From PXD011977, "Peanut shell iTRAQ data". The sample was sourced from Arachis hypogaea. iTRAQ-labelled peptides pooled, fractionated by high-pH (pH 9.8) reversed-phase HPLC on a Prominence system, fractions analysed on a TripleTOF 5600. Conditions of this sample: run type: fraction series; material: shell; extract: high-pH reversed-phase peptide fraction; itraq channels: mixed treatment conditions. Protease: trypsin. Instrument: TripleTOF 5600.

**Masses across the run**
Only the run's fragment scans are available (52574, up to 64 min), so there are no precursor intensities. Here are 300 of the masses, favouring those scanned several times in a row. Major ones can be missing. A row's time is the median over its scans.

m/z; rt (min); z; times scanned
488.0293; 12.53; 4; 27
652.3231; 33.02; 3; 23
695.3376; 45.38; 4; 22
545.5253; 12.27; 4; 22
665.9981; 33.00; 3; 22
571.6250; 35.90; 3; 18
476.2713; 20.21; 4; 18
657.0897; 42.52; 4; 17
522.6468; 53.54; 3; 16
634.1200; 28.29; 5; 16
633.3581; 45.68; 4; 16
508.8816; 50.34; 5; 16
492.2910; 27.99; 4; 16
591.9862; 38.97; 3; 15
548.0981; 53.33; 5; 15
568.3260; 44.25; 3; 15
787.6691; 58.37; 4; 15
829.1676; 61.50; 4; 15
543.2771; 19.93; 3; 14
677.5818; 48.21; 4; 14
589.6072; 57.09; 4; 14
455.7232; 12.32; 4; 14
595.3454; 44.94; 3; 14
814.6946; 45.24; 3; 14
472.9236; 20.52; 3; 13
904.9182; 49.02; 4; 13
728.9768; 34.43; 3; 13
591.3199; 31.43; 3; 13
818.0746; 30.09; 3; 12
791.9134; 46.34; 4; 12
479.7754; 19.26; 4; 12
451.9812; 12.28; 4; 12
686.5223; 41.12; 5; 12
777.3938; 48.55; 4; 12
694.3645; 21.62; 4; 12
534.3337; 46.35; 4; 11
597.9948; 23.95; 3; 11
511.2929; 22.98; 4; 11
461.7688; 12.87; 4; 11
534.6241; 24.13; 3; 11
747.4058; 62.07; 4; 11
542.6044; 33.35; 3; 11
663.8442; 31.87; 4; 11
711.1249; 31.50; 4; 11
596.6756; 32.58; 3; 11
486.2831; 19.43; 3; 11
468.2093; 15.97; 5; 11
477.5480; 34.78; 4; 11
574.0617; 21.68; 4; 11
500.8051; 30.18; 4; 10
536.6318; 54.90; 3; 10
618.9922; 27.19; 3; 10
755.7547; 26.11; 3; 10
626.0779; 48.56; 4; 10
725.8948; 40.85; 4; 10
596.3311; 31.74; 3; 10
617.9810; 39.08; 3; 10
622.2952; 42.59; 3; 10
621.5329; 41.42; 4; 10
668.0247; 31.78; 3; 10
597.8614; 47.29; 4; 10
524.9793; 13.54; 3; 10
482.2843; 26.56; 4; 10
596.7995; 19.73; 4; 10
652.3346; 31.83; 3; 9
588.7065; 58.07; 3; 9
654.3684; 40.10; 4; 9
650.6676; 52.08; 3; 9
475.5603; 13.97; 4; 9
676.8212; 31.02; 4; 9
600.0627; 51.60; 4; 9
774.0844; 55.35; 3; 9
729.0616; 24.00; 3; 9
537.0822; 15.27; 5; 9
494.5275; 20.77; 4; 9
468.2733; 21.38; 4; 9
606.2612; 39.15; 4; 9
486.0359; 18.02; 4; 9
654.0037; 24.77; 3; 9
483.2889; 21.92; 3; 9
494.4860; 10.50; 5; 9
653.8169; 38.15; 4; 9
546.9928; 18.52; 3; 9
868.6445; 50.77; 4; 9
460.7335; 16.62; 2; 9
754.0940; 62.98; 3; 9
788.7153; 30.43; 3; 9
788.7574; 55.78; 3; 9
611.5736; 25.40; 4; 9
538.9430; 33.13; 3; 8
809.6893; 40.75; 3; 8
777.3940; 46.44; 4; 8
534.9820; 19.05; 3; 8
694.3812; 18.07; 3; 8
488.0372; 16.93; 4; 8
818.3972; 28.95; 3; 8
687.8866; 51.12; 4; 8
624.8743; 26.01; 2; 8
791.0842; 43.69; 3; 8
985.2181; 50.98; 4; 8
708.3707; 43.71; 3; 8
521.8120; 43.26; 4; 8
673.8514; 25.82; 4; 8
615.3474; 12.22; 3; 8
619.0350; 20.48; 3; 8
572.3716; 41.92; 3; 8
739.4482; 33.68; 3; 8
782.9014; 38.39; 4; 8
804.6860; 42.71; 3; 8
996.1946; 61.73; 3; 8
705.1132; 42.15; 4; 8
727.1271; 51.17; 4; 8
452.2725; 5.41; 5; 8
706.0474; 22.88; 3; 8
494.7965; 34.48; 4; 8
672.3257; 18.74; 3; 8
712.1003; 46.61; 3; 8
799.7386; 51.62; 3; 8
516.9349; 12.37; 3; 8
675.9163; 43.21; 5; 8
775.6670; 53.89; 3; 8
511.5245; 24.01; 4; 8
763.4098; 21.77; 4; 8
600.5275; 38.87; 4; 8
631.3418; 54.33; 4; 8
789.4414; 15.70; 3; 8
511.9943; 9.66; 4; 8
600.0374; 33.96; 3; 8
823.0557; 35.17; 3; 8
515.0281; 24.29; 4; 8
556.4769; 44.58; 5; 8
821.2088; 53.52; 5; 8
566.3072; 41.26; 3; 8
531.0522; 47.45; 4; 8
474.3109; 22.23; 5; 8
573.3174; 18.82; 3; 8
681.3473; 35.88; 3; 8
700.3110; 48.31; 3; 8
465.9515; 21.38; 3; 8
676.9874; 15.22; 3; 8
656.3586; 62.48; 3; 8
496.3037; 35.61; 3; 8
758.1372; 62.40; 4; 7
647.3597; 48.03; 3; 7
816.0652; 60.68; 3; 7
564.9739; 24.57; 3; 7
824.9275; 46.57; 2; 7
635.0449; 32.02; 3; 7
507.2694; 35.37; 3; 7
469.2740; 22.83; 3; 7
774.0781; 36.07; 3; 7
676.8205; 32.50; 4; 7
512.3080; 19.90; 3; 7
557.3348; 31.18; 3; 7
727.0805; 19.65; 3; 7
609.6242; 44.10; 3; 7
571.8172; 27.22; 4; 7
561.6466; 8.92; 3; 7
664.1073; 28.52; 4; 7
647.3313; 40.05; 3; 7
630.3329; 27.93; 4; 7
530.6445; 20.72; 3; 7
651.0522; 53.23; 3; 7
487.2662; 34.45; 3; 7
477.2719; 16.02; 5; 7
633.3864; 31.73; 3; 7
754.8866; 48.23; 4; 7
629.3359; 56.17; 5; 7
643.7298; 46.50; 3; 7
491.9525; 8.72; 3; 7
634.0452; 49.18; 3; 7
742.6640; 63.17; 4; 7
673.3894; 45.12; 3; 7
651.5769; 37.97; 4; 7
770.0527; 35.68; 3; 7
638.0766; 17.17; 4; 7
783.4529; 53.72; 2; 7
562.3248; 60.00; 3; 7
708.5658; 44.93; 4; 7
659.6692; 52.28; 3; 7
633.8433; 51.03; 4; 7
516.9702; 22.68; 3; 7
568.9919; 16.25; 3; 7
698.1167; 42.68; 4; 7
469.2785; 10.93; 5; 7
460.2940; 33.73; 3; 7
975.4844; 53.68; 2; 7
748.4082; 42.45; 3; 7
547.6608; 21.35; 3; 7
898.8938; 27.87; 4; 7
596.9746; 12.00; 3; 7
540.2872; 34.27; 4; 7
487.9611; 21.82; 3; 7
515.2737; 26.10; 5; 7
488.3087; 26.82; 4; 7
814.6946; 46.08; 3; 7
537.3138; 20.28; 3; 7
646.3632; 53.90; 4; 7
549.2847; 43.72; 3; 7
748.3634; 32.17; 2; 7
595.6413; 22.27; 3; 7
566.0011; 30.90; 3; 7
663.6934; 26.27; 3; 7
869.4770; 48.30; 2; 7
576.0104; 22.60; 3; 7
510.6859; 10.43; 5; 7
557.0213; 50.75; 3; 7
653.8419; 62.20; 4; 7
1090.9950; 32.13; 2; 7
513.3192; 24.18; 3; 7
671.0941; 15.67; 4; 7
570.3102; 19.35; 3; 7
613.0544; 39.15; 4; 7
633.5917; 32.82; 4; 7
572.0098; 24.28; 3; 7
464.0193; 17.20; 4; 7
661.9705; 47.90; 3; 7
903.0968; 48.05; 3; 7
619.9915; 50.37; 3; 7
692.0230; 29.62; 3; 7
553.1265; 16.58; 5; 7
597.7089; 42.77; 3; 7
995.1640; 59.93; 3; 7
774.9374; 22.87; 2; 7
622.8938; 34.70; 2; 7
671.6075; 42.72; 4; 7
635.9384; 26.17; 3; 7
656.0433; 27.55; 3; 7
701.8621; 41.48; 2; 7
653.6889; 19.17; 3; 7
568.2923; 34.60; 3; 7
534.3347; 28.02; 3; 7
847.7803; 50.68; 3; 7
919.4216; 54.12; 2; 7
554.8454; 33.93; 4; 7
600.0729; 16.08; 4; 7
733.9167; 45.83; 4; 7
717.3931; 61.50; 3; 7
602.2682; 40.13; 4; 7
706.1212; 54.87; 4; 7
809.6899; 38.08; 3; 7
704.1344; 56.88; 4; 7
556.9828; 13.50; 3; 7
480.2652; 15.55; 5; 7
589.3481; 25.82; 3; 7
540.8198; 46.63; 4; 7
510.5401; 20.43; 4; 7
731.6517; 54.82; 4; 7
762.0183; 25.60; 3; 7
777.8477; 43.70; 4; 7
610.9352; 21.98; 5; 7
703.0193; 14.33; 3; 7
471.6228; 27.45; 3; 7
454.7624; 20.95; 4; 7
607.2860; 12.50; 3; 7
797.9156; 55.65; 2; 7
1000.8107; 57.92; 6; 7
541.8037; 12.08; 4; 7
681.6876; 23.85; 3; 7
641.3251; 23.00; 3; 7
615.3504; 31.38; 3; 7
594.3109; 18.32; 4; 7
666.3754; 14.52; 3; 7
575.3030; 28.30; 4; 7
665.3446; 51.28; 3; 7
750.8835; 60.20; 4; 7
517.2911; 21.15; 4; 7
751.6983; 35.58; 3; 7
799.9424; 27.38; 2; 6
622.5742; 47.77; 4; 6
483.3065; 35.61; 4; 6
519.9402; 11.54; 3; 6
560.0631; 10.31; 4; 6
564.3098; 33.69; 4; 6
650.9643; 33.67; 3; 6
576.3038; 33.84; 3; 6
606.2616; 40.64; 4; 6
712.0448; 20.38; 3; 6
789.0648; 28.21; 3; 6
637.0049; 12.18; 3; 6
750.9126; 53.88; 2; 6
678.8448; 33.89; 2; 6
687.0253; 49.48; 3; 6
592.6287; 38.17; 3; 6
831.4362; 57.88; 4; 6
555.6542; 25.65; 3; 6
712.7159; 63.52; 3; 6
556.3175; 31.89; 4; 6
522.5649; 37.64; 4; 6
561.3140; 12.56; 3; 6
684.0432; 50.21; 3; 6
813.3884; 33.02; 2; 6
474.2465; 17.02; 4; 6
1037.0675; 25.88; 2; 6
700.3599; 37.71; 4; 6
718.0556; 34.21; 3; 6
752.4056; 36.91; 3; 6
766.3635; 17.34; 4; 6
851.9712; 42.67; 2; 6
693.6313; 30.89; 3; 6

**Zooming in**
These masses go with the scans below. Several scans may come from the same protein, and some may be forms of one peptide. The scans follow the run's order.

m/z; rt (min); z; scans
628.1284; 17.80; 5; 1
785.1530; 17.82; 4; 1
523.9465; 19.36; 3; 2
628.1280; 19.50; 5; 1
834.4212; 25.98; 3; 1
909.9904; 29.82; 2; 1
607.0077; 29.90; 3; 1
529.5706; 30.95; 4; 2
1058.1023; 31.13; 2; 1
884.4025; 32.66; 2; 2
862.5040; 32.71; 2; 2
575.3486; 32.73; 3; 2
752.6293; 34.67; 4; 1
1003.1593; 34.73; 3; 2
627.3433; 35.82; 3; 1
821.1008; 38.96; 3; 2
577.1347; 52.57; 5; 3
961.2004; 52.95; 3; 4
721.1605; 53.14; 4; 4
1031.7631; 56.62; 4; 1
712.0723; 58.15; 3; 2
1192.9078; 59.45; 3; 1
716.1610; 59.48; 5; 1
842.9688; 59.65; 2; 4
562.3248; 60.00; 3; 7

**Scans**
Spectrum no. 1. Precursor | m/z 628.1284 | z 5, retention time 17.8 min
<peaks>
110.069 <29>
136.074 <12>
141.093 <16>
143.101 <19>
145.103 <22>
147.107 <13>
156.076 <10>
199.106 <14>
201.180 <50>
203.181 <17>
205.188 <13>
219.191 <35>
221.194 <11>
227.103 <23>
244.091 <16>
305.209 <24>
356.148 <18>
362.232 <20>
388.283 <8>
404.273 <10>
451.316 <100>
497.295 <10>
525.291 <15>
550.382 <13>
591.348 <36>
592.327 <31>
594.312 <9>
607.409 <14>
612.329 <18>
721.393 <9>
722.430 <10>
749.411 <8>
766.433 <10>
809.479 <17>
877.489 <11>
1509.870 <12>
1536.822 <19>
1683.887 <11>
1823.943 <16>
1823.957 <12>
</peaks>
Top candidate: [iTRAQ8plex]-GYSHK[iTRAQ8plex]PEEFASIQDMSNGVK[iTRAQ8plex] (fairly confident)
Source protein: Ureidoglycolate hydrolase (Ahy_B09g097930, A0A444XQR9)
Annotation: y(1) at 451.316 | b(5)²⁺ at 591.348 | imm(H) at 110.069 | cleaved tag at 305.209 | internal PE at 227.103 | b(1) at 362.232 | b(8) at 1536.822 | b(3) at 612.329 | internal QD at 244.091 | b(2) at 525.291 | internal PE-CO at 199.106 | y(3) at 607.409 | y(2) at 550.382 | b(11)-H2O at 1823.957 | imm(Y) at 136.074 | b(9) at 1683.887 | a(2) at 497.295 | b(3)-H2O at 594.312

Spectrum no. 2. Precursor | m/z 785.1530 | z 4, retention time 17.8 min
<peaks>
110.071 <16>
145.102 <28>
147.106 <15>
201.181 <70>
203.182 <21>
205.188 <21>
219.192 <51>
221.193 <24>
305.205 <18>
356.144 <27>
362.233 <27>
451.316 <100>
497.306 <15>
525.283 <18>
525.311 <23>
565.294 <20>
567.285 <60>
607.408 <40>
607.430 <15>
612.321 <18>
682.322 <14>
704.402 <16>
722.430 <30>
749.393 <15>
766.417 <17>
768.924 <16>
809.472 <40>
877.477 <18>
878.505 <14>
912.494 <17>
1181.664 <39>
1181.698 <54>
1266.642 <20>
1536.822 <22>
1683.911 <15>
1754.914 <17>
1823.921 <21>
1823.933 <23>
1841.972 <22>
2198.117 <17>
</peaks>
Against scan 1, the neutral mass is about 0.98 Da heavier. Recurring here: scan 1's b(1), b(3), b(8), b(9), y(1) and y(3).
Top candidate: [iTRAQ8plex]-GYSHK[iTRAQ8plex]PEEFASIQDMSN[Deamidated]GVK[iTRAQ8plex] (fairly confident)
Source protein: Ureidoglycolate hydrolase (Ahy_B09g097930, A0A444XQR9)
Annotation: y(1) at 451.316 | b(5) at 1181.698 | y(3) at 607.408 | y(5) at 809.472 | y(4) at 722.430 | internal PEE at 356.144 | b(1) at 362.233 | b(11)-H2O at 1823.933 | b(11) at 1841.972 | b(8) at 1536.822 | b(3) at 612.321 | b(10) at 1754.914 | b(14) at 2198.117 | b(11)-H2O²⁺ at 912.494 | imm(H) at 110.071 | b(7)²⁺ at 704.402 | b(8)²⁺ at 768.924 | b(9) at 1683.911 | a(2) at 497.306 | b(4) at 749.393

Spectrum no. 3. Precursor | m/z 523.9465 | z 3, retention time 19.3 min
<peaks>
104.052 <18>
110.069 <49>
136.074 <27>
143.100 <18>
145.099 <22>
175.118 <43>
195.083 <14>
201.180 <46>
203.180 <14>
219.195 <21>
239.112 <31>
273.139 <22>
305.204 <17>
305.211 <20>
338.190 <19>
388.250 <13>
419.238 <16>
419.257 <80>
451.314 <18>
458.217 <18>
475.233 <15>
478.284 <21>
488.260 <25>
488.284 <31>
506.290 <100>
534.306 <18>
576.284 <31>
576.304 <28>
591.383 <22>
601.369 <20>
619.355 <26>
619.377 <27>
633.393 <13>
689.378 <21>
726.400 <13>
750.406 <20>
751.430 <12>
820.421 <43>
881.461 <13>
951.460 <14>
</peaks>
Top candidate: [iTRAQ8plex]-NSLMMITHYR (confident)
Source protein: ABC transporter domain-containing protein (Ahy_B03g064546, A0A444ZZT3)
Annotation: b(2) at 506.290 | b(1) at 419.257 | imm(H) at 110.069 | y(6) at 820.421 | y(1) at 175.118 | y(4) at 576.284 | b(2)-H2O at 488.284 | imm(Y) at 136.074 | b(3) at 619.377 | a(3) at 591.383 | y(5) at 689.378 | a(2) at 478.284 | b(4) at 750.406 | b(3)-H2O at 601.369 | imm(M) at 104.052 | y(3)-NH3 at 458.217 | y(3) at 475.233 | y(7) at 951.460 | b(5) at 881.461

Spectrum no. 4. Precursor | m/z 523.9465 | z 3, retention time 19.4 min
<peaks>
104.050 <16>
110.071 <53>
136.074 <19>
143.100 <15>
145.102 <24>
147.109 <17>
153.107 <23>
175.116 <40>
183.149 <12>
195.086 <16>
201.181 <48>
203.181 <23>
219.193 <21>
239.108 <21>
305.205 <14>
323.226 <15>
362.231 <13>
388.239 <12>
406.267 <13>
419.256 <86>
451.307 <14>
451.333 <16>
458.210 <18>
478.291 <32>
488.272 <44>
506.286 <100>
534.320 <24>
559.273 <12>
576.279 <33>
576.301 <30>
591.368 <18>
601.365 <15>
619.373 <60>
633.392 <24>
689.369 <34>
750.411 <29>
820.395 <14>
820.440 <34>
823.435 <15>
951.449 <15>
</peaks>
The same precursor as scan 3 and at about the same time. Recurring here: that scan's b(1), b(2), b(3), b(4), y(1), y(4), y(5) and y(7).
Top candidate: [iTRAQ8plex]-NSLMMITHYR (confident)
Source protein: ABC transporter domain-containing protein (Ahy_B03g064546, A0A444ZZT3)
Annotation: b(2) at 506.286 | b(1) at 419.256 | b(3) at 619.373 | imm(H) at 110.071 | b(2)-H2O at 488.272 | y(1) at 175.116 | y(5) at 689.369 | y(4) at 576.279 | a(2) at 478.291 | b(4) at 750.411 | imm(Y) at 136.074 | a(3) at 591.368 | y(3)-NH3 at 458.210 | imm(M) at 104.050 | y(7) at 951.449 | b(3)-H2O at 601.365 | y(4)-NH3 at 559.273

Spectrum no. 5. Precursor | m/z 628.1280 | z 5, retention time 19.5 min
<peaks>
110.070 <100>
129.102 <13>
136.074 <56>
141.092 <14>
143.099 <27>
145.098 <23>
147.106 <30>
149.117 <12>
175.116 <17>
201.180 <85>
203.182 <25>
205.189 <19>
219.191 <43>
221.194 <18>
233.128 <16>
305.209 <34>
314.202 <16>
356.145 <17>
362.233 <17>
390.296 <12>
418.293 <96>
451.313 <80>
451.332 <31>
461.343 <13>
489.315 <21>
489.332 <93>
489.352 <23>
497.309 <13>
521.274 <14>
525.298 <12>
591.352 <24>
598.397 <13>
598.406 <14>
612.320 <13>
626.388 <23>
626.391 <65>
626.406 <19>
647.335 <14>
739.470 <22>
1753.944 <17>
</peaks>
Same precursor as scan 1, but 2 min later. The peaks in common include that scan's b(1), b(2), b(3), b(5)²⁺ and y(1).
Top candidate: [iTRAQ8plex]-GYSHK[iTRAQ8plex]PEEFASIQDMSNGVK[iTRAQ8plex] (fairly confident)
Source protein: Ureidoglycolate hydrolase (Ahy_B09g097930, A0A444XQR9)
Annotation: imm(H) at 110.070 | y(1) at 451.313 | imm(Y) at 136.074 | cleaved tag at 305.209 | b(5)²⁺ at 591.352 | b(1) at 362.233 | internal PEE at 356.145 | a(2) at 497.309 | b(3) at 612.320 | b(2) at 525.298

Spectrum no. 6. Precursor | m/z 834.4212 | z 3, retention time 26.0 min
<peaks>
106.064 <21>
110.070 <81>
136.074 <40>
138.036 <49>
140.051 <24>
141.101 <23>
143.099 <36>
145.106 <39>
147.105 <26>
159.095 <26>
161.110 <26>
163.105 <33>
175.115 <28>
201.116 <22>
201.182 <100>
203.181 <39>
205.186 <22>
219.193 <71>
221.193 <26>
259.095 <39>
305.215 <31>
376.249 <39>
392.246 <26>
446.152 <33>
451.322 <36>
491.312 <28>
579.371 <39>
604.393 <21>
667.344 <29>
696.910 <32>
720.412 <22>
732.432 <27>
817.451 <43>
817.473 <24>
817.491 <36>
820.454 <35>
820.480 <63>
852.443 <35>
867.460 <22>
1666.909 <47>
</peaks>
Top candidate: [iTRAQ8plex]-SVLTDHFNN[Deamidated]MEESLAGK[iTRAQ8plex] (doubtful); or [iTRAQ8plex]-SVLTDHFN[Deamidated]NMEESLAGK[iTRAQ8plex] (doubtful)
The site of the modification is ambiguous.
Source protein: Allene oxide synthase (Ahy_B03g068169, A0A445A908), if the peptide is right
Annotation, assuming the first: imm(H) at 110.070 | b(5) at 820.480 | y(3) at 579.371 | y(1) at 451.322 | cleaved tag at 305.215 | b(9)²⁺ at 667.344 | b(2) at 491.312 | b(1) at 392.246 | b(3) at 604.393

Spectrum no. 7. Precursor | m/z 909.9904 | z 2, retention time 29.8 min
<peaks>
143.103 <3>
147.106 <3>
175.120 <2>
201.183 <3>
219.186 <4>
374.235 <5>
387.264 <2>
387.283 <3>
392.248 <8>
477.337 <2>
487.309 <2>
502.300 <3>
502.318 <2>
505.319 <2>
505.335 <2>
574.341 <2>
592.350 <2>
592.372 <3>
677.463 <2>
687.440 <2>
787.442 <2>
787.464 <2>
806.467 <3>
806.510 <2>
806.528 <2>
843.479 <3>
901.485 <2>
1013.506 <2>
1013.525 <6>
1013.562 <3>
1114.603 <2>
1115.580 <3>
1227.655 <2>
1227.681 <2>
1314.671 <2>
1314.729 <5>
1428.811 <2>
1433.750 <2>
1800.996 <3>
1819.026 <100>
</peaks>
Top candidate: [iTRAQ8plex]-SISITPEIGDDIVR (confident)
Source protein: non-specific serine/threonine protein kinase (Ahy_B08g093332, A0A444Y5W2)
Annotation: b(1) at 392.248 | y(9) at 1013.525 | y(4) at 502.300 | b(3) at 592.350 | y(3) at 387.264 | y(7) at 787.442 | y(11) at 1227.655 | a(2) at 477.337 | b(4)-H2O at 687.440 | b(2) at 505.335 | y(12) at 1314.671 | precursor-NH3²⁺ at 901.485 | y(1) at 175.120 | b(3)-H2O at 574.341 | b(2)-H2O at 487.309

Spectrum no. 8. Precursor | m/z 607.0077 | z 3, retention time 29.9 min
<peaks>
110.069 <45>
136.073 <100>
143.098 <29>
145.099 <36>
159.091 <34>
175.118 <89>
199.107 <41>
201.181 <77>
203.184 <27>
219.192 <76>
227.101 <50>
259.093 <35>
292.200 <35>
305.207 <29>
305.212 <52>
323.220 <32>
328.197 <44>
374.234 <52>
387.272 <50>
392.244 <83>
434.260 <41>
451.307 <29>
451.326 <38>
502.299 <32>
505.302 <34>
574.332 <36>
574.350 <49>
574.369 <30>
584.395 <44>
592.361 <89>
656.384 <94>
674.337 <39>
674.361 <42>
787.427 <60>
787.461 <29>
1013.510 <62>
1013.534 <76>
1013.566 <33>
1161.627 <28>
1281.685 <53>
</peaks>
Same neutral mass as scan 7, at another charge and at about the same time. Recurring here: that scan's b(1), b(3), y(1), y(3), y(4), y(7) and y(9).
Top candidate: [iTRAQ8plex]-SISITPEIGDDIVR (confident)
Source protein: non-specific serine/threonine protein kinase (Ahy_B08g093332, A0A444Y5W2)
Annotation: y(1) at 175.118 | b(3) at 592.361 | b(1) at 392.244 | y(9) at 1013.534 | y(7) at 787.427 | cleaved tag at 305.212 | y(3) at 387.272 | b(3)-H2O at 574.350 | y(6) at 674.337 | y(4) at 502.299

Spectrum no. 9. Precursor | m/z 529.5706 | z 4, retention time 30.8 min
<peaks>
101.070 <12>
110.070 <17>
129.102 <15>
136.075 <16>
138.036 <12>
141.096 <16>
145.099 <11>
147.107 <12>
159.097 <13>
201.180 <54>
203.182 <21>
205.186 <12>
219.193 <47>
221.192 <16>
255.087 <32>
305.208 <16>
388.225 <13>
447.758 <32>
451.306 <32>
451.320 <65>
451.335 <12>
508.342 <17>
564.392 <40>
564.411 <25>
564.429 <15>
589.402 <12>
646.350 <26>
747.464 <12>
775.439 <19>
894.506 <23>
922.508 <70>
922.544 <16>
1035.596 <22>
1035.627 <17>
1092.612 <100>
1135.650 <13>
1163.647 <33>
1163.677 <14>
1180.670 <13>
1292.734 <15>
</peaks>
Top candidate: [iTRAQ8plex]-RAEGGFLGAQFILK[iTRAQ8plex] (confident)
Source protein: Aminomethyltransferase (Ahy_B04g069470, A0A444ZCQ0)
Annotation: b(8) at 1092.612 | b(6) at 922.508 | y(1) at 451.320 | b(9) at 1163.647 | b(10)²⁺ at 646.350 | y(2) at 564.411 | b(7) at 1035.596 | b(5) at 775.439 | b(5)²⁺ at 388.225 | a(9) at 1135.650 | imm(Q) at 101.070

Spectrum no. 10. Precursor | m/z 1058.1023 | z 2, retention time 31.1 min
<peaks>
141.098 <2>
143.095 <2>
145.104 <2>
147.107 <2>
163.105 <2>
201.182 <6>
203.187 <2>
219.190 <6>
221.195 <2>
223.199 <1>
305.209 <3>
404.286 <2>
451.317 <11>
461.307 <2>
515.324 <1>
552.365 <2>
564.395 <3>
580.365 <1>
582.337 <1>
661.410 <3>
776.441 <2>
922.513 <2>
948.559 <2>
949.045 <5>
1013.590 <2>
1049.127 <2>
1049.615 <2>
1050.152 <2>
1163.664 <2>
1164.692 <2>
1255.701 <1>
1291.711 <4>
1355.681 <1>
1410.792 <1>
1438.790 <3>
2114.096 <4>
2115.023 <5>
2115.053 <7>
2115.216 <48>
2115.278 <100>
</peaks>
Same neutral mass as scan 9, in a different charge state and at about the same time. The peaks in common include scan 9's b(6), b(9) and y(1).
Top candidate: [iTRAQ8plex]-RAEGGFLGAQFILK[iTRAQ8plex] (fairly confident)
Source protein: Aminomethyltransferase (Ahy_B04g069470, A0A444ZCQ0)
Annotation: precursor at 2115.278 | y(1) at 451.317 | b(10) at 1291.711 | b(11) at 1438.790 | b(3) at 661.410 | y(2) at 564.395 | b(12)²⁺ at 776.441 | precursor-H2O²⁺ at 1049.127 | b(9) at 1163.664 | b(6) at 922.513 | b(1) at 461.307 | precursor-NH3²⁺ at 1049.615 | b(2)-NH3 at 515.324 | b(9)²⁺ at 582.337 | a(11) at 1410.792

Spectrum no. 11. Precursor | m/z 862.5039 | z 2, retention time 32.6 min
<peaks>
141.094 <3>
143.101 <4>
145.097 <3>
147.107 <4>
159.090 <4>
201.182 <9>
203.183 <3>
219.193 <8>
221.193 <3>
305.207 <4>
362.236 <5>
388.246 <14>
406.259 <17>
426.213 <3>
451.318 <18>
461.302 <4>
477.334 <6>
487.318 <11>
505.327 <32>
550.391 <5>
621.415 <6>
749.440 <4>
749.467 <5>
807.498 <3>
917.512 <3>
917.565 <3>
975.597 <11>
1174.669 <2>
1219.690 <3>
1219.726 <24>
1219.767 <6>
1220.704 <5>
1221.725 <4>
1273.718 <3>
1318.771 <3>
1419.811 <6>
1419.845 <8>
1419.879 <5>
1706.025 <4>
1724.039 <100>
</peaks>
Top candidate: [iTRAQ8plex]-TVPFPAWAVK[iTRAQ8plex] (confident)
Source protein: Allene oxide synthase (Ahy_B03g068169, A0A445A908)
Annotation: precursor at 1724.039 | b(2) at 505.327 | y(8) at 1219.726 | y(1) at 451.318 | b(1) at 406.259 | y(6) at 975.597 | b(2)-H2O at 487.318 | y(3) at 621.415 | a(2) at 477.334 | y(2) at 550.391 | imm(W) at 159.090 | b(4) at 749.440 | b(9) at 1273.718 | internal PAWA at 426.213 | y(9) at 1318.771 | y(4) at 807.498 | b(8) at 1174.669

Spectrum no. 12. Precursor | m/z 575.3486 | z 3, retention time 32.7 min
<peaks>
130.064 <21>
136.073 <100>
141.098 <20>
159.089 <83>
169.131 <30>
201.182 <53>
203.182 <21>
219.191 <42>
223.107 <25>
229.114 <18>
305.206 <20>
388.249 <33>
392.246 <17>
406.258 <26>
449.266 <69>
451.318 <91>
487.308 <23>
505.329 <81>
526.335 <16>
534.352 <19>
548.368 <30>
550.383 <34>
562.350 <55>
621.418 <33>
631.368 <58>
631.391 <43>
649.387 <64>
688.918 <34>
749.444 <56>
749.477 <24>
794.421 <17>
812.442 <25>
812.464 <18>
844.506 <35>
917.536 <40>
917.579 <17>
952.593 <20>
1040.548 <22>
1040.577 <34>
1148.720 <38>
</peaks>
The same neutral mass as scan 11, in a different charge state and at about the same time. Shared peaks include scan 11's b(1), b(2), b(4), y(1), y(2) and y(3).
Top candidate: [iTRAQ8plex]-TVPFPAWAVK[iTRAQ8plex] (confident)
Source protein: Allene oxide synthase (Ahy_B03g068169, A0A445A908)
Annotation: y(1) at 451.318 | imm(W) at 159.089 | b(2) at 505.329 | b(4) at 749.444 | b(6) at 917.536 | y(2) at 550.383 | y(3) at 621.418 | b(1) at 406.258

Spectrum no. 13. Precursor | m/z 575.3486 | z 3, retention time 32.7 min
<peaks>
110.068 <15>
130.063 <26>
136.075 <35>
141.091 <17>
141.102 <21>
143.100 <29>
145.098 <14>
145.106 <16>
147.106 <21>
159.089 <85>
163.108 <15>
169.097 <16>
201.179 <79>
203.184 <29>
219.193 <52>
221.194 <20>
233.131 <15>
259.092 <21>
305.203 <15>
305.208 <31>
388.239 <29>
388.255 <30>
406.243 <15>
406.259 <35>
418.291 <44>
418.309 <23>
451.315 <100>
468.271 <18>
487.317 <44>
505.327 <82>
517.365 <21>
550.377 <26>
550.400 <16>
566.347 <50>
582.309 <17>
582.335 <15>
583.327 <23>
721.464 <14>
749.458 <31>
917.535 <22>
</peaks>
Same precursor as scan 12 and at about the same time. Shared peaks include that scan's b(1), b(2), b(4), b(6), y(1) and y(2).
Top candidate: [iTRAQ8plex]-TVPFPAWAVK[iTRAQ8plex] (confident)
Source protein: Allene oxide synthase (Ahy_B03g068169, A0A445A908)
Annotation: y(1) at 451.315 | imm(W) at 159.089 | b(2) at 505.327 | b(2)-H2O at 487.317 | b(1) at 406.259 | b(4) at 749.458 | y(2) at 550.377 | b(6) at 917.535

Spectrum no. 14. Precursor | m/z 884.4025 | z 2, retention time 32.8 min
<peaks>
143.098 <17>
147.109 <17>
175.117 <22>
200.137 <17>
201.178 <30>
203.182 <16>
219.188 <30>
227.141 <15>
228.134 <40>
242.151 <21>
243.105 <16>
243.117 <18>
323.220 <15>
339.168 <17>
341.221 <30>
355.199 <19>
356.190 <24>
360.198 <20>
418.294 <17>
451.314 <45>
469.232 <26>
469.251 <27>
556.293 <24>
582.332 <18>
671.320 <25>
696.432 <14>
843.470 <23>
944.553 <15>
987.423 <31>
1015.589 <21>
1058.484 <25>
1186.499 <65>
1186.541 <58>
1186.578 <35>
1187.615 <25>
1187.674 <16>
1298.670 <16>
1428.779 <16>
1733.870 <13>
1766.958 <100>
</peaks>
Top candidate: [Acetyl]-ALQNIGAANSDDAFYR (confident)
Source protein: W2 domain-containing protein (Ahy_A05g023583, A0A445D3Y1)
Annotation: y(11) at 1186.499 | y(8) at 987.423 | b(4) at 469.251 | y(5) at 671.320 | y(4) at 556.293 | y(1) at 175.117 | internal IGA at 242.151 | b(3) at 355.199 | b(5) at 582.332 | b(2) at 227.141

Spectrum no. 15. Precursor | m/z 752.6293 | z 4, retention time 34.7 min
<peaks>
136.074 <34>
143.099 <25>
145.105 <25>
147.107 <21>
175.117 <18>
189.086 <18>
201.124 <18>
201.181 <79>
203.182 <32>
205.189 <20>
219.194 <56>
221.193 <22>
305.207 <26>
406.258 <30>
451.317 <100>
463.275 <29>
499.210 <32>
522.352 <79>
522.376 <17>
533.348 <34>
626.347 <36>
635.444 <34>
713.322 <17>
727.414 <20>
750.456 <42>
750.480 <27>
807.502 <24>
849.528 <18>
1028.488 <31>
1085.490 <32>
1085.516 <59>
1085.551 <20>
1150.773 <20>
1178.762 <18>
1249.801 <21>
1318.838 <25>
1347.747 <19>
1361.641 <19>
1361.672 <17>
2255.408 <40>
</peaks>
Top candidate: [iTRAQ8plex]-TGYTGEDGFEISVPSENAVDLAK[iTRAQ8plex] (confident)
Source protein: Aminomethyltransferase (Ahy_B04g069470, A0A444ZCQ0)
Annotation: y(1) at 451.317 | y(2) at 522.352 | b(8) at 1085.516 | y(4) at 750.456 | b(3) at 626.347 | y(3) at 635.444 | imm(Y) at 136.074 | b(7) at 1028.488 | b(1) at 406.258 | b(2) at 463.275 | b(10) at 1361.641 | y(10) at 1347.747 | internal IS at 201.124 | y(5) at 849.528

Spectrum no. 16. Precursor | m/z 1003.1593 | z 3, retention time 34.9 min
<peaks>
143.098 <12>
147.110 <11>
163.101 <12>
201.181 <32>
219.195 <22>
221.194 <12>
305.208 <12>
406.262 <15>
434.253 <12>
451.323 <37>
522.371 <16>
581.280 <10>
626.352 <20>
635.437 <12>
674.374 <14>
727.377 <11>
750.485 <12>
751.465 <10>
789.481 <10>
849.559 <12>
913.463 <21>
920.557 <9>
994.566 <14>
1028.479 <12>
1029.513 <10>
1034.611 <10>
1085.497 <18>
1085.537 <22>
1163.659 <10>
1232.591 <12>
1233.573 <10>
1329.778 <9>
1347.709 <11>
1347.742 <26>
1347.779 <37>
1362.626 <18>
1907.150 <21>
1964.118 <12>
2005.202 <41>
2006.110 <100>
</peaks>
The same neutral mass as scan 15, in a different charge state and at about the same time. Shared peaks include scan 15's b(1), b(3), b(7), b(8), y(1), y(3) and y(10).
Top candidate: [iTRAQ8plex]-TGYTGEDGFEISVPSENAVDLAK[iTRAQ8plex] (confident)
Source protein: Aminomethyltransferase (Ahy_B04g069470, A0A444ZCQ0)
Annotation: y(1) at 451.323 | y(10) at 1347.742 | b(6) at 913.463 | b(3) at 626.352 | b(8) at 1085.497 | b(1) at 406.262 | y(10)²⁺ at 674.374 | y(3) at 635.437 | b(9) at 1232.591 | b(7) at 1028.479 | y(8) at 1163.659 | y(7) at 1034.611 | y(6) at 920.557

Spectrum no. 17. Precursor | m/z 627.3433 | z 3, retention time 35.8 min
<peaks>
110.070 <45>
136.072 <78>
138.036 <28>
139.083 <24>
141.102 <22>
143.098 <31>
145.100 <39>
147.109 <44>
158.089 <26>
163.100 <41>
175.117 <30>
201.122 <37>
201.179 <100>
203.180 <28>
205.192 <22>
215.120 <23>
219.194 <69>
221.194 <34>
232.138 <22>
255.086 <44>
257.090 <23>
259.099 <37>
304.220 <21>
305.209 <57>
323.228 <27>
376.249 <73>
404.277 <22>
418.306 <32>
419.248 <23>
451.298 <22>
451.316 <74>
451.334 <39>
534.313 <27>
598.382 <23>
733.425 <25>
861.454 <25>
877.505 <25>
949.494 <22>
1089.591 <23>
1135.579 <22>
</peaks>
Top candidate: [iTRAQ8plex]-ALTTDAEEFFK[iTRAQ8plex] (confident)
Source protein: PHD finger protein ALFIN-LIKE (Ahy_A06g030654, A0A445CWY6)
Annotation: y(1) at 451.316 | b(1) at 376.249 | cleaved tag at 305.209 | b(6) at 877.505 | y(2) at 598.382 | b(8) at 1135.579

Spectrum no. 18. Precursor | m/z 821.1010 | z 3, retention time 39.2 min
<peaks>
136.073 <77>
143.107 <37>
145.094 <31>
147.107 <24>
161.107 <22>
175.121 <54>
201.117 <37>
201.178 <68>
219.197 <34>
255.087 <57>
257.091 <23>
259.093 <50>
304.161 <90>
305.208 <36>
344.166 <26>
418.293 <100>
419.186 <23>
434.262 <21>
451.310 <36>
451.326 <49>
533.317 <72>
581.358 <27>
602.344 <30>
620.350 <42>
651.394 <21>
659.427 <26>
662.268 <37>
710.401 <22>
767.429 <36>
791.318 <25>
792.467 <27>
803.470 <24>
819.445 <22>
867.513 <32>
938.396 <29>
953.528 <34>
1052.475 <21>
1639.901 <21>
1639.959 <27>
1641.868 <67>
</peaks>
Top candidate: [iTRAQ8plex]-LYEGVSTAGTAVLDEAEK[iTRAQ8plex] (fairly confident)
Source protein: Allene oxide synthase (Ahy_B03g068169, A0A445A908)
Annotation: b(1) at 418.293 | imm(Y) at 136.073 | y(1) at 451.326 | b(4) at 767.429 | b(6) at 953.528 | b(2) at 581.358 | b(3) at 710.401 | y(3) at 651.394

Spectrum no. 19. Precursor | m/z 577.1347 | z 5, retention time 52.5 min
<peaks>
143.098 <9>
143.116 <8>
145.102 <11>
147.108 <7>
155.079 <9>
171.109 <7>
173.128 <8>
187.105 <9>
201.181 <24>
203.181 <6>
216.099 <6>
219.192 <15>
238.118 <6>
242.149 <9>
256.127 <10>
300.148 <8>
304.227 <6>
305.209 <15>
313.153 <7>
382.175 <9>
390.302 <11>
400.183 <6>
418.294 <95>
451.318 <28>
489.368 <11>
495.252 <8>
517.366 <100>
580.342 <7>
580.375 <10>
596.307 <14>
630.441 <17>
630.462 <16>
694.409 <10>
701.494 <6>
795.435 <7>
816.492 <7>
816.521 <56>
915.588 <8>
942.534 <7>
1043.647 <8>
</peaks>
Top candidate: [iTRAQ8plex]-LVIADVAGLAPGTGSLTVFTNEK[iTRAQ8plex] (fairly confident)
Source protein: Aminomethyltransferase (Ahy_B04g069470, A0A444ZCQ0)
Annotation: b(2) at 517.366 | b(1) at 418.294 | b(5) at 816.521 | y(1) at 451.318 | b(3) at 630.441 | a(1) at 390.302 | a(2) at 489.368 | y(2) at 580.375 | y(3) at 694.409 | internal AGL at 242.149 | b(8) at 1043.647 | b(6) at 915.588 | y(5) at 942.534 | internal PGTG at 313.153 | internal TN at 216.099 | internal PGTGS at 400.183 | b(4) at 701.494

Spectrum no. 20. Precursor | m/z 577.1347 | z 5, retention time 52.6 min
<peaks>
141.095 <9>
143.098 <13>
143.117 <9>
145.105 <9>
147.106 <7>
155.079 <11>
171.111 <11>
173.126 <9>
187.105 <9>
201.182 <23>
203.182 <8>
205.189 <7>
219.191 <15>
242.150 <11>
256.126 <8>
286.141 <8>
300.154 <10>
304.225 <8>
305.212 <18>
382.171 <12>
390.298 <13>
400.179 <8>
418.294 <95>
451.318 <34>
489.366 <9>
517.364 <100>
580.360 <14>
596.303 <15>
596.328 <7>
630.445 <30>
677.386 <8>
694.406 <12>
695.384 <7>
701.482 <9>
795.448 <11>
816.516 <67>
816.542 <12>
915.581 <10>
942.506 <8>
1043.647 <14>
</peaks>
Same precursor as scan 19 and at about the same time. Recurring here: scan 19's b(2), b(3), b(4), b(5), b(6), b(8), y(1) and y(3).
Top candidate: [iTRAQ8plex]-LVIADVAGLAPGTGSLTVFTNEK[iTRAQ8plex] (confident)
Source protein: Aminomethyltransferase (Ahy_B04g069470, A0A444ZCQ0)
Annotation: b(2) at 517.364 | b(1) at 418.294 | b(5) at 816.516 | y(1) at 451.318 | b(3) at 630.445 | cleaved tag at 305.212 | b(8) at 1043.647 | y(2) at 580.360 | a(1) at 390.298 | y(3) at 694.406 | internal AGL at 242.150 | internal VA at 171.111 | y(4) at 795.448 | b(6) at 915.581 | internal IAD at 300.154 | b(4) at 701.482 | internal VA-CO at 143.117 | a(2) at 489.366 | y(3)-NH3 at 677.386 | internal ADV at 286.141 | y(5) at 942.506 | internal PGTGS at 400.179

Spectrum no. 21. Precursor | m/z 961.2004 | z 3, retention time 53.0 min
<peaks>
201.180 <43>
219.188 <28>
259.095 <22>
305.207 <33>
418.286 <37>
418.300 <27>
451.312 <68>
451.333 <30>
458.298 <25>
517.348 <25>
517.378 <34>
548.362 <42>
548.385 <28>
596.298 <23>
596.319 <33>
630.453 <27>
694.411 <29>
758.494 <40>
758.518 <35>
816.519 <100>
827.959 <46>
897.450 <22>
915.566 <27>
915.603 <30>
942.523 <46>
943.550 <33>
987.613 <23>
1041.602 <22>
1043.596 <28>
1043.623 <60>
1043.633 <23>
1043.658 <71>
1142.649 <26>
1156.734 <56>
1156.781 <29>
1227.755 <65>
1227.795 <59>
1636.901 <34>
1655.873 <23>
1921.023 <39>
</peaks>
Same neutral mass as scan 19, in a different charge state and at about the same time. Recurring here: scan 19's b(1), b(2), b(3), b(5), b(8), y(1), y(3) and y(5).
Top candidate: [iTRAQ8plex]-LVIADVAGLAPGTGSLTVFTNEK[iTRAQ8plex] (confident)
Source protein: Aminomethyltransferase (Ahy_B04g069470, A0A444ZCQ0)
Annotation: b(5) at 816.519 | y(1) at 451.312 | b(10) at 1227.755 | b(9) at 1156.734 | y(5) at 942.523 | y(13)²⁺ at 827.959 | y(13)-H2O at 1636.901 | b(2) at 517.378 | y(3) at 694.411 | b(3) at 630.453 | b(6) at 915.566 | b(1) at 418.300 | y(7) at 1142.649 | b(8) at 1043.633 | y(6) at 1041.602

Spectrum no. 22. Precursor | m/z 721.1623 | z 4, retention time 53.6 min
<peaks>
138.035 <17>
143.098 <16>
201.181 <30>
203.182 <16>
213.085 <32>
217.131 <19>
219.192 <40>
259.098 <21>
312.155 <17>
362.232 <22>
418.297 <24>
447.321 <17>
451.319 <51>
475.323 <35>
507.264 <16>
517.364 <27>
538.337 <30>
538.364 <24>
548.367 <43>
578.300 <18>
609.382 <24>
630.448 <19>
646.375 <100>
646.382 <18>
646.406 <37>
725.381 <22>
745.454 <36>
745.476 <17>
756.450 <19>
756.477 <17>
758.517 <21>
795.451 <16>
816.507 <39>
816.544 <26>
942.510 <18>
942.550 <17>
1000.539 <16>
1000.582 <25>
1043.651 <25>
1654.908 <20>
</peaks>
Same neutral mass as scan 19, in a different charge state. Shared peaks include scan 19's b(1), b(2), b(3), b(5), b(8) and y(1).
Top candidate: [iTRAQ8plex]-LVIADVAGLAPGTGSLTVFTNEK[iTRAQ8plex] (fairly confident)
Source protein: Aminomethyltransferase (Ahy_B04g069470, A0A444ZCQ0)
Annotation: y(1) at 451.319 | b(5) at 816.507 | b(2) at 517.364 | b(8) at 1043.651 | b(1) at 418.297 | y(13) at 1654.908 | b(3) at 630.448 | y(5) at 942.510 | y(4) at 795.451

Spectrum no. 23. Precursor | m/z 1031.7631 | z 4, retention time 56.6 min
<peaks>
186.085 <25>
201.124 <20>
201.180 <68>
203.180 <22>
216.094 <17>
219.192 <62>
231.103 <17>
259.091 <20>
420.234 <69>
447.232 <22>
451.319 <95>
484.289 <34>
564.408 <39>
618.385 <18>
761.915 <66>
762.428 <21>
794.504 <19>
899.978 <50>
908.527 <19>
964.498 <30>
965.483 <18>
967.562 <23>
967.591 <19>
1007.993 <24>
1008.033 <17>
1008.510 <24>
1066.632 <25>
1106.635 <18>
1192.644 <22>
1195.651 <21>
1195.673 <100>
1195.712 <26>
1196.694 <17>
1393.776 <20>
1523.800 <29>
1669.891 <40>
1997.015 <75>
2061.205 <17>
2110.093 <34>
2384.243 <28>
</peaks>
Top candidate: [iTRAQ8plex]-DK[iTRAQ8plex]DVEPTEFEESIGQALFDLENTNTELK[iTRAQ8plex] (confident)
Source protein: 40S ribosomal protein S7 (Ahy_A05g023014, A0A445D2N6)
Annotation: b(5) at 1195.673 | y(1) at 451.319 | y(15) at 1997.015 | b(1) at 420.234 | b(8)²⁺ at 761.915 | b(10)²⁺ at 899.978 | b(9) at 1669.891 | y(2) at 564.408 | y(16) at 2110.093 | b(3)²⁺ at 484.289 | b(11)²⁺ at 964.498 | b(16) at 2384.243 | b(4) at 1066.632 | b(12)²⁺ at 1007.993 | b(3) at 967.562 | internal EE at 259.091 | b(7) at 1393.776 | internal SI at 201.124 | y(4) at 794.504 | y(5) at 908.527

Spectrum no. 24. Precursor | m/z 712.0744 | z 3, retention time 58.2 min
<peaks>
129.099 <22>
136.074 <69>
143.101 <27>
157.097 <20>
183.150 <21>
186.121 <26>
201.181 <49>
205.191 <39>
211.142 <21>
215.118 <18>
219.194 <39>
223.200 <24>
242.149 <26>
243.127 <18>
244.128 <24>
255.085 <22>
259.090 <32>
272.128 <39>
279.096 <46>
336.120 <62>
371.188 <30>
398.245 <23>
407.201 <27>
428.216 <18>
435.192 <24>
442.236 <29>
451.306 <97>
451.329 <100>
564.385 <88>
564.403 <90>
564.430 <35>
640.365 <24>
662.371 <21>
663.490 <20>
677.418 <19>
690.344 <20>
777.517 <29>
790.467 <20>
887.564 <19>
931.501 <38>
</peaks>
Top candidate: YDGVVGVLGAIEAINVLK[iTRAQ8plex] (fairly confident)
Source protein: Ureidoglycolate hydrolase (Ahy_B09g097930, A0A444XQR9)
Annotation: y(2) at 564.403 | imm(Y) at 136.074 | b(3) at 336.120 | b(2) at 279.096 | b(10) at 931.501 | y(4) at 777.517 | internal LGA at 242.149 | b(4) at 435.192 | b(7) at 690.344 | internal EAIN at 428.216

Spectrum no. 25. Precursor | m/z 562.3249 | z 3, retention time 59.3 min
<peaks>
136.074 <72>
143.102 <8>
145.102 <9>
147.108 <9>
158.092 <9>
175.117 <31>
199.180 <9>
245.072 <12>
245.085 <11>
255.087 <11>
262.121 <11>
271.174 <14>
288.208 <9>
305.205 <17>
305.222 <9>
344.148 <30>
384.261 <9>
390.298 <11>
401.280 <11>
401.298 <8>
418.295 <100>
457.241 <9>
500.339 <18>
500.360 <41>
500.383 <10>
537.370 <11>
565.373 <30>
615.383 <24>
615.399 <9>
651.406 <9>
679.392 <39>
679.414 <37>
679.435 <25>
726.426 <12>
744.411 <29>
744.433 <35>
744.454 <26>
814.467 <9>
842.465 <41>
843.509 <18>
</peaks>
Top candidate: [iTRAQ8plex]-IFNYVEDVLIR (confident)
Source protein: Allene oxide synthase (Ahy_B03g068169, A0A445A908)
Annotation: b(1) at 418.295 | imm(Y) at 136.074 | b(4) at 842.465 | y(4) at 500.360 | b(3) at 679.414 | y(6) at 744.433 | y(1) at 175.117 | b(2) at 565.373 | internal VED at 344.148 | y(5) at 615.383 | y(7) at 843.509 | y(2)-NH3 at 271.174 | y(6)-H2O at 726.426 | y(3) at 401.280 | a(1) at 390.298 | internal FN at 262.121 | a(2) at 537.370 | y(1)-NH3 at 158.092 | y(3)-NH3 at 384.261 | y(2) at 288.208 | a(3) at 651.406

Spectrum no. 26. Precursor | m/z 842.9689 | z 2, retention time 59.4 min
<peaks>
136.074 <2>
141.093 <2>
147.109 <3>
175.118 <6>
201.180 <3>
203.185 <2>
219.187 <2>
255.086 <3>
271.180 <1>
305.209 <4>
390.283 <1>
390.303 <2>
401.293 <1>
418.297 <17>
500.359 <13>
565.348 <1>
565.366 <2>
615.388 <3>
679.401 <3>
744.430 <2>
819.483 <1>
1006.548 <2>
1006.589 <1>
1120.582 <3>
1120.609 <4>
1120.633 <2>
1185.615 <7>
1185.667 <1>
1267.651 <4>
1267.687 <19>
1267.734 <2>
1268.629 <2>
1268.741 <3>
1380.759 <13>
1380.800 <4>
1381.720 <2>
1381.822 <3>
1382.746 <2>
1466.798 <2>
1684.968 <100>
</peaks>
Same neutral mass as scan 25, at another charge and at about the same time. Shared peaks include that scan's b(1), b(2), b(3), y(1), y(4), y(5) and y(6).
Top candidate: [iTRAQ8plex]-IFNYVEDVLIR (confident)
Source protein: Allene oxide synthase (Ahy_B03g068169, A0A445A908)
Annotation: precursor at 1684.968 | b(1) at 418.297 | y(4) at 500.359 | b(9)-NH3 at 1380.759 | b(7) at 1185.615 | y(1) at 175.118 | y(10) at 1267.651 | y(9) at 1120.609 | y(5) at 615.388 | b(3) at 679.401 | y(8) at 1006.548 | a(1) at 390.303 | y(6) at 744.430 | imm(Y) at 136.074 | b(2) at 565.366 | y(3) at 401.293 | y(2)-NH3 at 271.180

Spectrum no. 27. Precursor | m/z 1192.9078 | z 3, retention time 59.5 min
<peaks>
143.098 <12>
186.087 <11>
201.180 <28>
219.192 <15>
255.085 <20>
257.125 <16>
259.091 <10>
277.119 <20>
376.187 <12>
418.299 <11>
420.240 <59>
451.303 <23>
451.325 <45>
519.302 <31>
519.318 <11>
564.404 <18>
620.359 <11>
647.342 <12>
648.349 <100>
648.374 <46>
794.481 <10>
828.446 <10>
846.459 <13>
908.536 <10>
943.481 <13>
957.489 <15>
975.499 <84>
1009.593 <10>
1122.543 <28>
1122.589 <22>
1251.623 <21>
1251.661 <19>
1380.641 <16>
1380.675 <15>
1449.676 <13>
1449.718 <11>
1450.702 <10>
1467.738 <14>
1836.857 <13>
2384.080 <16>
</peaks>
Compared with scan 23, this peptide measures about 547.32 Da lighter. Recurring here: that scan's b(1), y(1), y(2) and y(5). Moved by the same mass: scan 23's b(4) to 519.302 (b(2) here), b(5) to 648.349 (b(3) here), b(7) to 846.459 (b(5) here).
Top candidate: [iTRAQ8plex]-DVEPTEFEESIGQALFDLENTNTELK[iTRAQ8plex] (confident)
Source protein: 40S ribosomal protein S7 (Ahy_A05g023014, A0A445D2N6)
Annotation: b(3) at 648.349 | b(6) at 975.499 | b(1) at 420.240 | y(1) at 451.325 | b(2) at 519.302 | b(7) at 1122.543 | b(8) at 1251.623 | internal EF at 277.119 | y(2) at 564.404 | internal GQA at 257.125 | b(9) at 1380.641 | b(6)-H2O at 957.489 | b(14) at 1836.857 | b(10)-H2O at 1449.676 | b(5) at 846.459 | internal LFD at 376.187 | internal GQ at 186.087 | a(3) at 620.359 | internal EE at 259.091 | b(5)-H2O at 828.446 | y(4) at 794.481 | y(6) at 1009.593 | y(5) at 908.536

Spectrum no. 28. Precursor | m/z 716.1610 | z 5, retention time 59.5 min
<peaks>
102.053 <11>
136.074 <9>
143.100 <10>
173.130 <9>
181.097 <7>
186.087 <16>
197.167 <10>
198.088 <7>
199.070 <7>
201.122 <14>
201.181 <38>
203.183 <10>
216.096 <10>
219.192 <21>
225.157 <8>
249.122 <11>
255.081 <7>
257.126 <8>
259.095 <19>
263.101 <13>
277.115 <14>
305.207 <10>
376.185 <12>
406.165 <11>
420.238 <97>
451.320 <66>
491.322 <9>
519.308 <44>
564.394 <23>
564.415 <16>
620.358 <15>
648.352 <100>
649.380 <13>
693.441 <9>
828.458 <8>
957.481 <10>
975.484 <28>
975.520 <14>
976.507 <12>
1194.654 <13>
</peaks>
The same neutral mass as scan 27, in a different charge state and at about the same time. Recurring here: that scan's b(1), b(2), b(3), b(6), y(1) and y(2).
Top candidate: [iTRAQ8plex]-DVEPTEFEESIGQALFDLENTNTELK[iTRAQ8plex] (fairly confident)
Source protein: 40S ribosomal protein S7 (Ahy_A05g023014, A0A445D2N6)
Annotation: b(3) at 648.352 | b(1) at 420.238 | y(1) at 451.320 | b(2) at 519.308 | b(6) at 975.484 | y(2) at 564.394 | internal GQ at 186.087 | a(3) at 620.358 | internal SI at 201.122 | internal FD at 263.101 | internal LFD at 376.185 | internal NT at 216.096 | b(6)-H2O at 957.481 | a(2) at 491.322 | internal SI-CO at 173.130 | y(3) at 693.441 | internal NT-H2O at 198.088

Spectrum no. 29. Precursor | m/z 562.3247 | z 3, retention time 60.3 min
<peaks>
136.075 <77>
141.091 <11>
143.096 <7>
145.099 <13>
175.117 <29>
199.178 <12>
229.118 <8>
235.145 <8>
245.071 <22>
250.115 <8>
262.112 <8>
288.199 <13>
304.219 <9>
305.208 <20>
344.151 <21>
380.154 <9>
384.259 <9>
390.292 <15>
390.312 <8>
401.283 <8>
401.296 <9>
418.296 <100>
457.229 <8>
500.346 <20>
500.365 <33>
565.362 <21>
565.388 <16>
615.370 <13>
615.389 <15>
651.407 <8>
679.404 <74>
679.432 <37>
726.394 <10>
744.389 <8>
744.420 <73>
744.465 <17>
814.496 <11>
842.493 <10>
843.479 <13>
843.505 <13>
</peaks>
The same precursor as scan 25. Shared peaks include that scan's b(1), b(2), b(3), y(1), y(3), y(5), y(6) and y(7).
Top candidate: [iTRAQ8plex]-IFNYVEDVLIR (confident)
Source protein: Allene oxide synthase (Ahy_B03g068169, A0A445A908)
Annotation: b(1) at 418.296 | imm(Y) at 136.075 | b(3) at 679.404 | y(6) at 744.420 | y(1) at 175.117 | b(2) at 565.362 | y(4) at 500.346 | cleaved tag at 305.208 | a(1) at 390.292 | y(5) at 615.389 | y(2) at 288.199 | y(7) at 843.505 | y(3)-NH3 at 384.259 | y(3) at 401.283 | internal VE at 229.118 | a(3) at 651.407 | internal EDVL at 457.229

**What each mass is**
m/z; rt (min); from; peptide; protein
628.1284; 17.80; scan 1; [iTRAQ8plex]-GYSHK[iTRAQ8plex]PEEFASIQDMSNGVK[iTRAQ8plex]; Ureidoglycolate hydrolase (A0A444XQR9)
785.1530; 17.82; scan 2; [iTRAQ8plex]-GYSHK[iTRAQ8plex]PEEFASIQDMSN[Deamidated]GVK[iTRAQ8plex]; Ureidoglycolate hydrolase (A0A444XQR9)
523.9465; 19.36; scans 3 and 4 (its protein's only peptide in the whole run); [iTRAQ8plex]-NSLMMITHYR; ABC transporter domain-containing protein (A0A444ZZT3) (rests on one peptide)
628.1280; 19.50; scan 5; [iTRAQ8plex]-GYSHK[iTRAQ8plex]PEEFASIQDMSNGVK[iTRAQ8plex]; Ureidoglycolate hydrolase (A0A444XQR9)
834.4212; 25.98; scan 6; [iTRAQ8plex]-SVLTDHFNN[Deamidated]MEESLAGK[iTRAQ8plex] (only a guess); Allene oxide synthase (A0A445A908), if the peptide is right
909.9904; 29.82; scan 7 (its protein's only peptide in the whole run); [iTRAQ8plex]-SISITPEIGDDIVR; non-specific serine/threonine protein kinase (A0A444Y5W2) (rests on one peptide)
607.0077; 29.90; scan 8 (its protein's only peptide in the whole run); [iTRAQ8plex]-SISITPEIGDDIVR; non-specific serine/threonine protein kinase (A0A444Y5W2) (rests on one peptide)
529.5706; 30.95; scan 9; [iTRAQ8plex]-RAEGGFLGAQFILK[iTRAQ8plex]; Aminomethyltransferase (A0A444ZCQ0)
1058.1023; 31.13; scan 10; [iTRAQ8plex]-RAEGGFLGAQFILK[iTRAQ8plex]; Aminomethyltransferase (A0A444ZCQ0)
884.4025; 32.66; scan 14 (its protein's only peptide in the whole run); [Acetyl]-ALQNIGAANSDDAFYR; W2 domain-containing protein (A0A445D3Y1) (rests on one peptide)
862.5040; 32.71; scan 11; [iTRAQ8plex]-TVPFPAWAVK[iTRAQ8plex]; Allene oxide synthase (A0A445A908)
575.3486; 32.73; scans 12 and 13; [iTRAQ8plex]-TVPFPAWAVK[iTRAQ8plex]; Allene oxide synthase (A0A445A908)
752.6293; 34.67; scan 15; [iTRAQ8plex]-TGYTGEDGFEISVPSENAVDLAK[iTRAQ8plex]; Aminomethyltransferase (A0A444ZCQ0)
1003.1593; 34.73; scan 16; [iTRAQ8plex]-TGYTGEDGFEISVPSENAVDLAK[iTRAQ8plex]; Aminomethyltransferase (A0A444ZCQ0)
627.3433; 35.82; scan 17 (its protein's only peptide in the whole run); [iTRAQ8plex]-ALTTDAEEFFK[iTRAQ8plex]; PHD finger protein ALFIN-LIKE (A0A445CWY6) (rests on one peptide)
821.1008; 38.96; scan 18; [iTRAQ8plex]-LYEGVSTAGTAVLDEAEK[iTRAQ8plex]; Allene oxide synthase (A0A445A908)
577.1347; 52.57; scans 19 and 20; [iTRAQ8plex]-LVIADVAGLAPGTGSLTVFTNEK[iTRAQ8plex]; Aminomethyltransferase (A0A444ZCQ0)
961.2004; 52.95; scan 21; [iTRAQ8plex]-LVIADVAGLAPGTGSLTVFTNEK[iTRAQ8plex]; Aminomethyltransferase (A0A444ZCQ0)
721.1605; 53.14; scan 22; [iTRAQ8plex]-LVIADVAGLAPGTGSLTVFTNEK[iTRAQ8plex]; Aminomethyltransferase (A0A444ZCQ0)
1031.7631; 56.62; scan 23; [iTRAQ8plex]-DK[iTRAQ8plex]DVEPTEFEESIGQALFDLENTNTELK[iTRAQ8plex]; 40S ribosomal protein S7 (A0A445D2N6)
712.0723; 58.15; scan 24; YDGVVGVLGAIEAINVLK[iTRAQ8plex]; Ureidoglycolate hydrolase (A0A444XQR9)
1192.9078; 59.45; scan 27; [iTRAQ8plex]-DVEPTEFEESIGQALFDLENTNTELK[iTRAQ8plex]; 40S ribosomal protein S7 (A0A445D2N6)
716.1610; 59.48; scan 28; [iTRAQ8plex]-DVEPTEFEESIGQALFDLENTNTELK[iTRAQ8plex]; 40S ribosomal protein S7 (A0A445D2N6)
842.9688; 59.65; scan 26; [iTRAQ8plex]-IFNYVEDVLIR; Allene oxide synthase (A0A445A908)
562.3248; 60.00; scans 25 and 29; [iTRAQ8plex]-IFNYVEDVLIR; Allene oxide synthase (A0A445A908)

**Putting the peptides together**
- Scans 1, 2, 5 and 24: 2 peptides of Ureidoglycolate hydrolase (Ahy_B09g097930, A0A444XQR9). These scans cover residues 176-193 and 471-490 of its 502 residues.
- Scans 9, 10, 15, 16, 19, 20, 21 and 22: 3 peptides of Aminomethyltransferase (Ahy_B04g069470, A0A444ZCQ0). These scans cover residues 103-125, 225-247 and 301-314 of its 407 residues.
- Scans 11, 12, 13, 18, 25, 26 and 29: 3 peptides of Allene oxide synthase (Ahy_B03g068169, A0A445A908). These scans cover residues 223-243 and 249-266 of its 482 residues. Scan 6 may belong here too.
- Scans 23, 27 and 28: 2 peptides of 40S ribosomal protein S7 (Ahy_A05g023014, A0A445D2N6). These scans cover residues 11-38 of its 191 residues.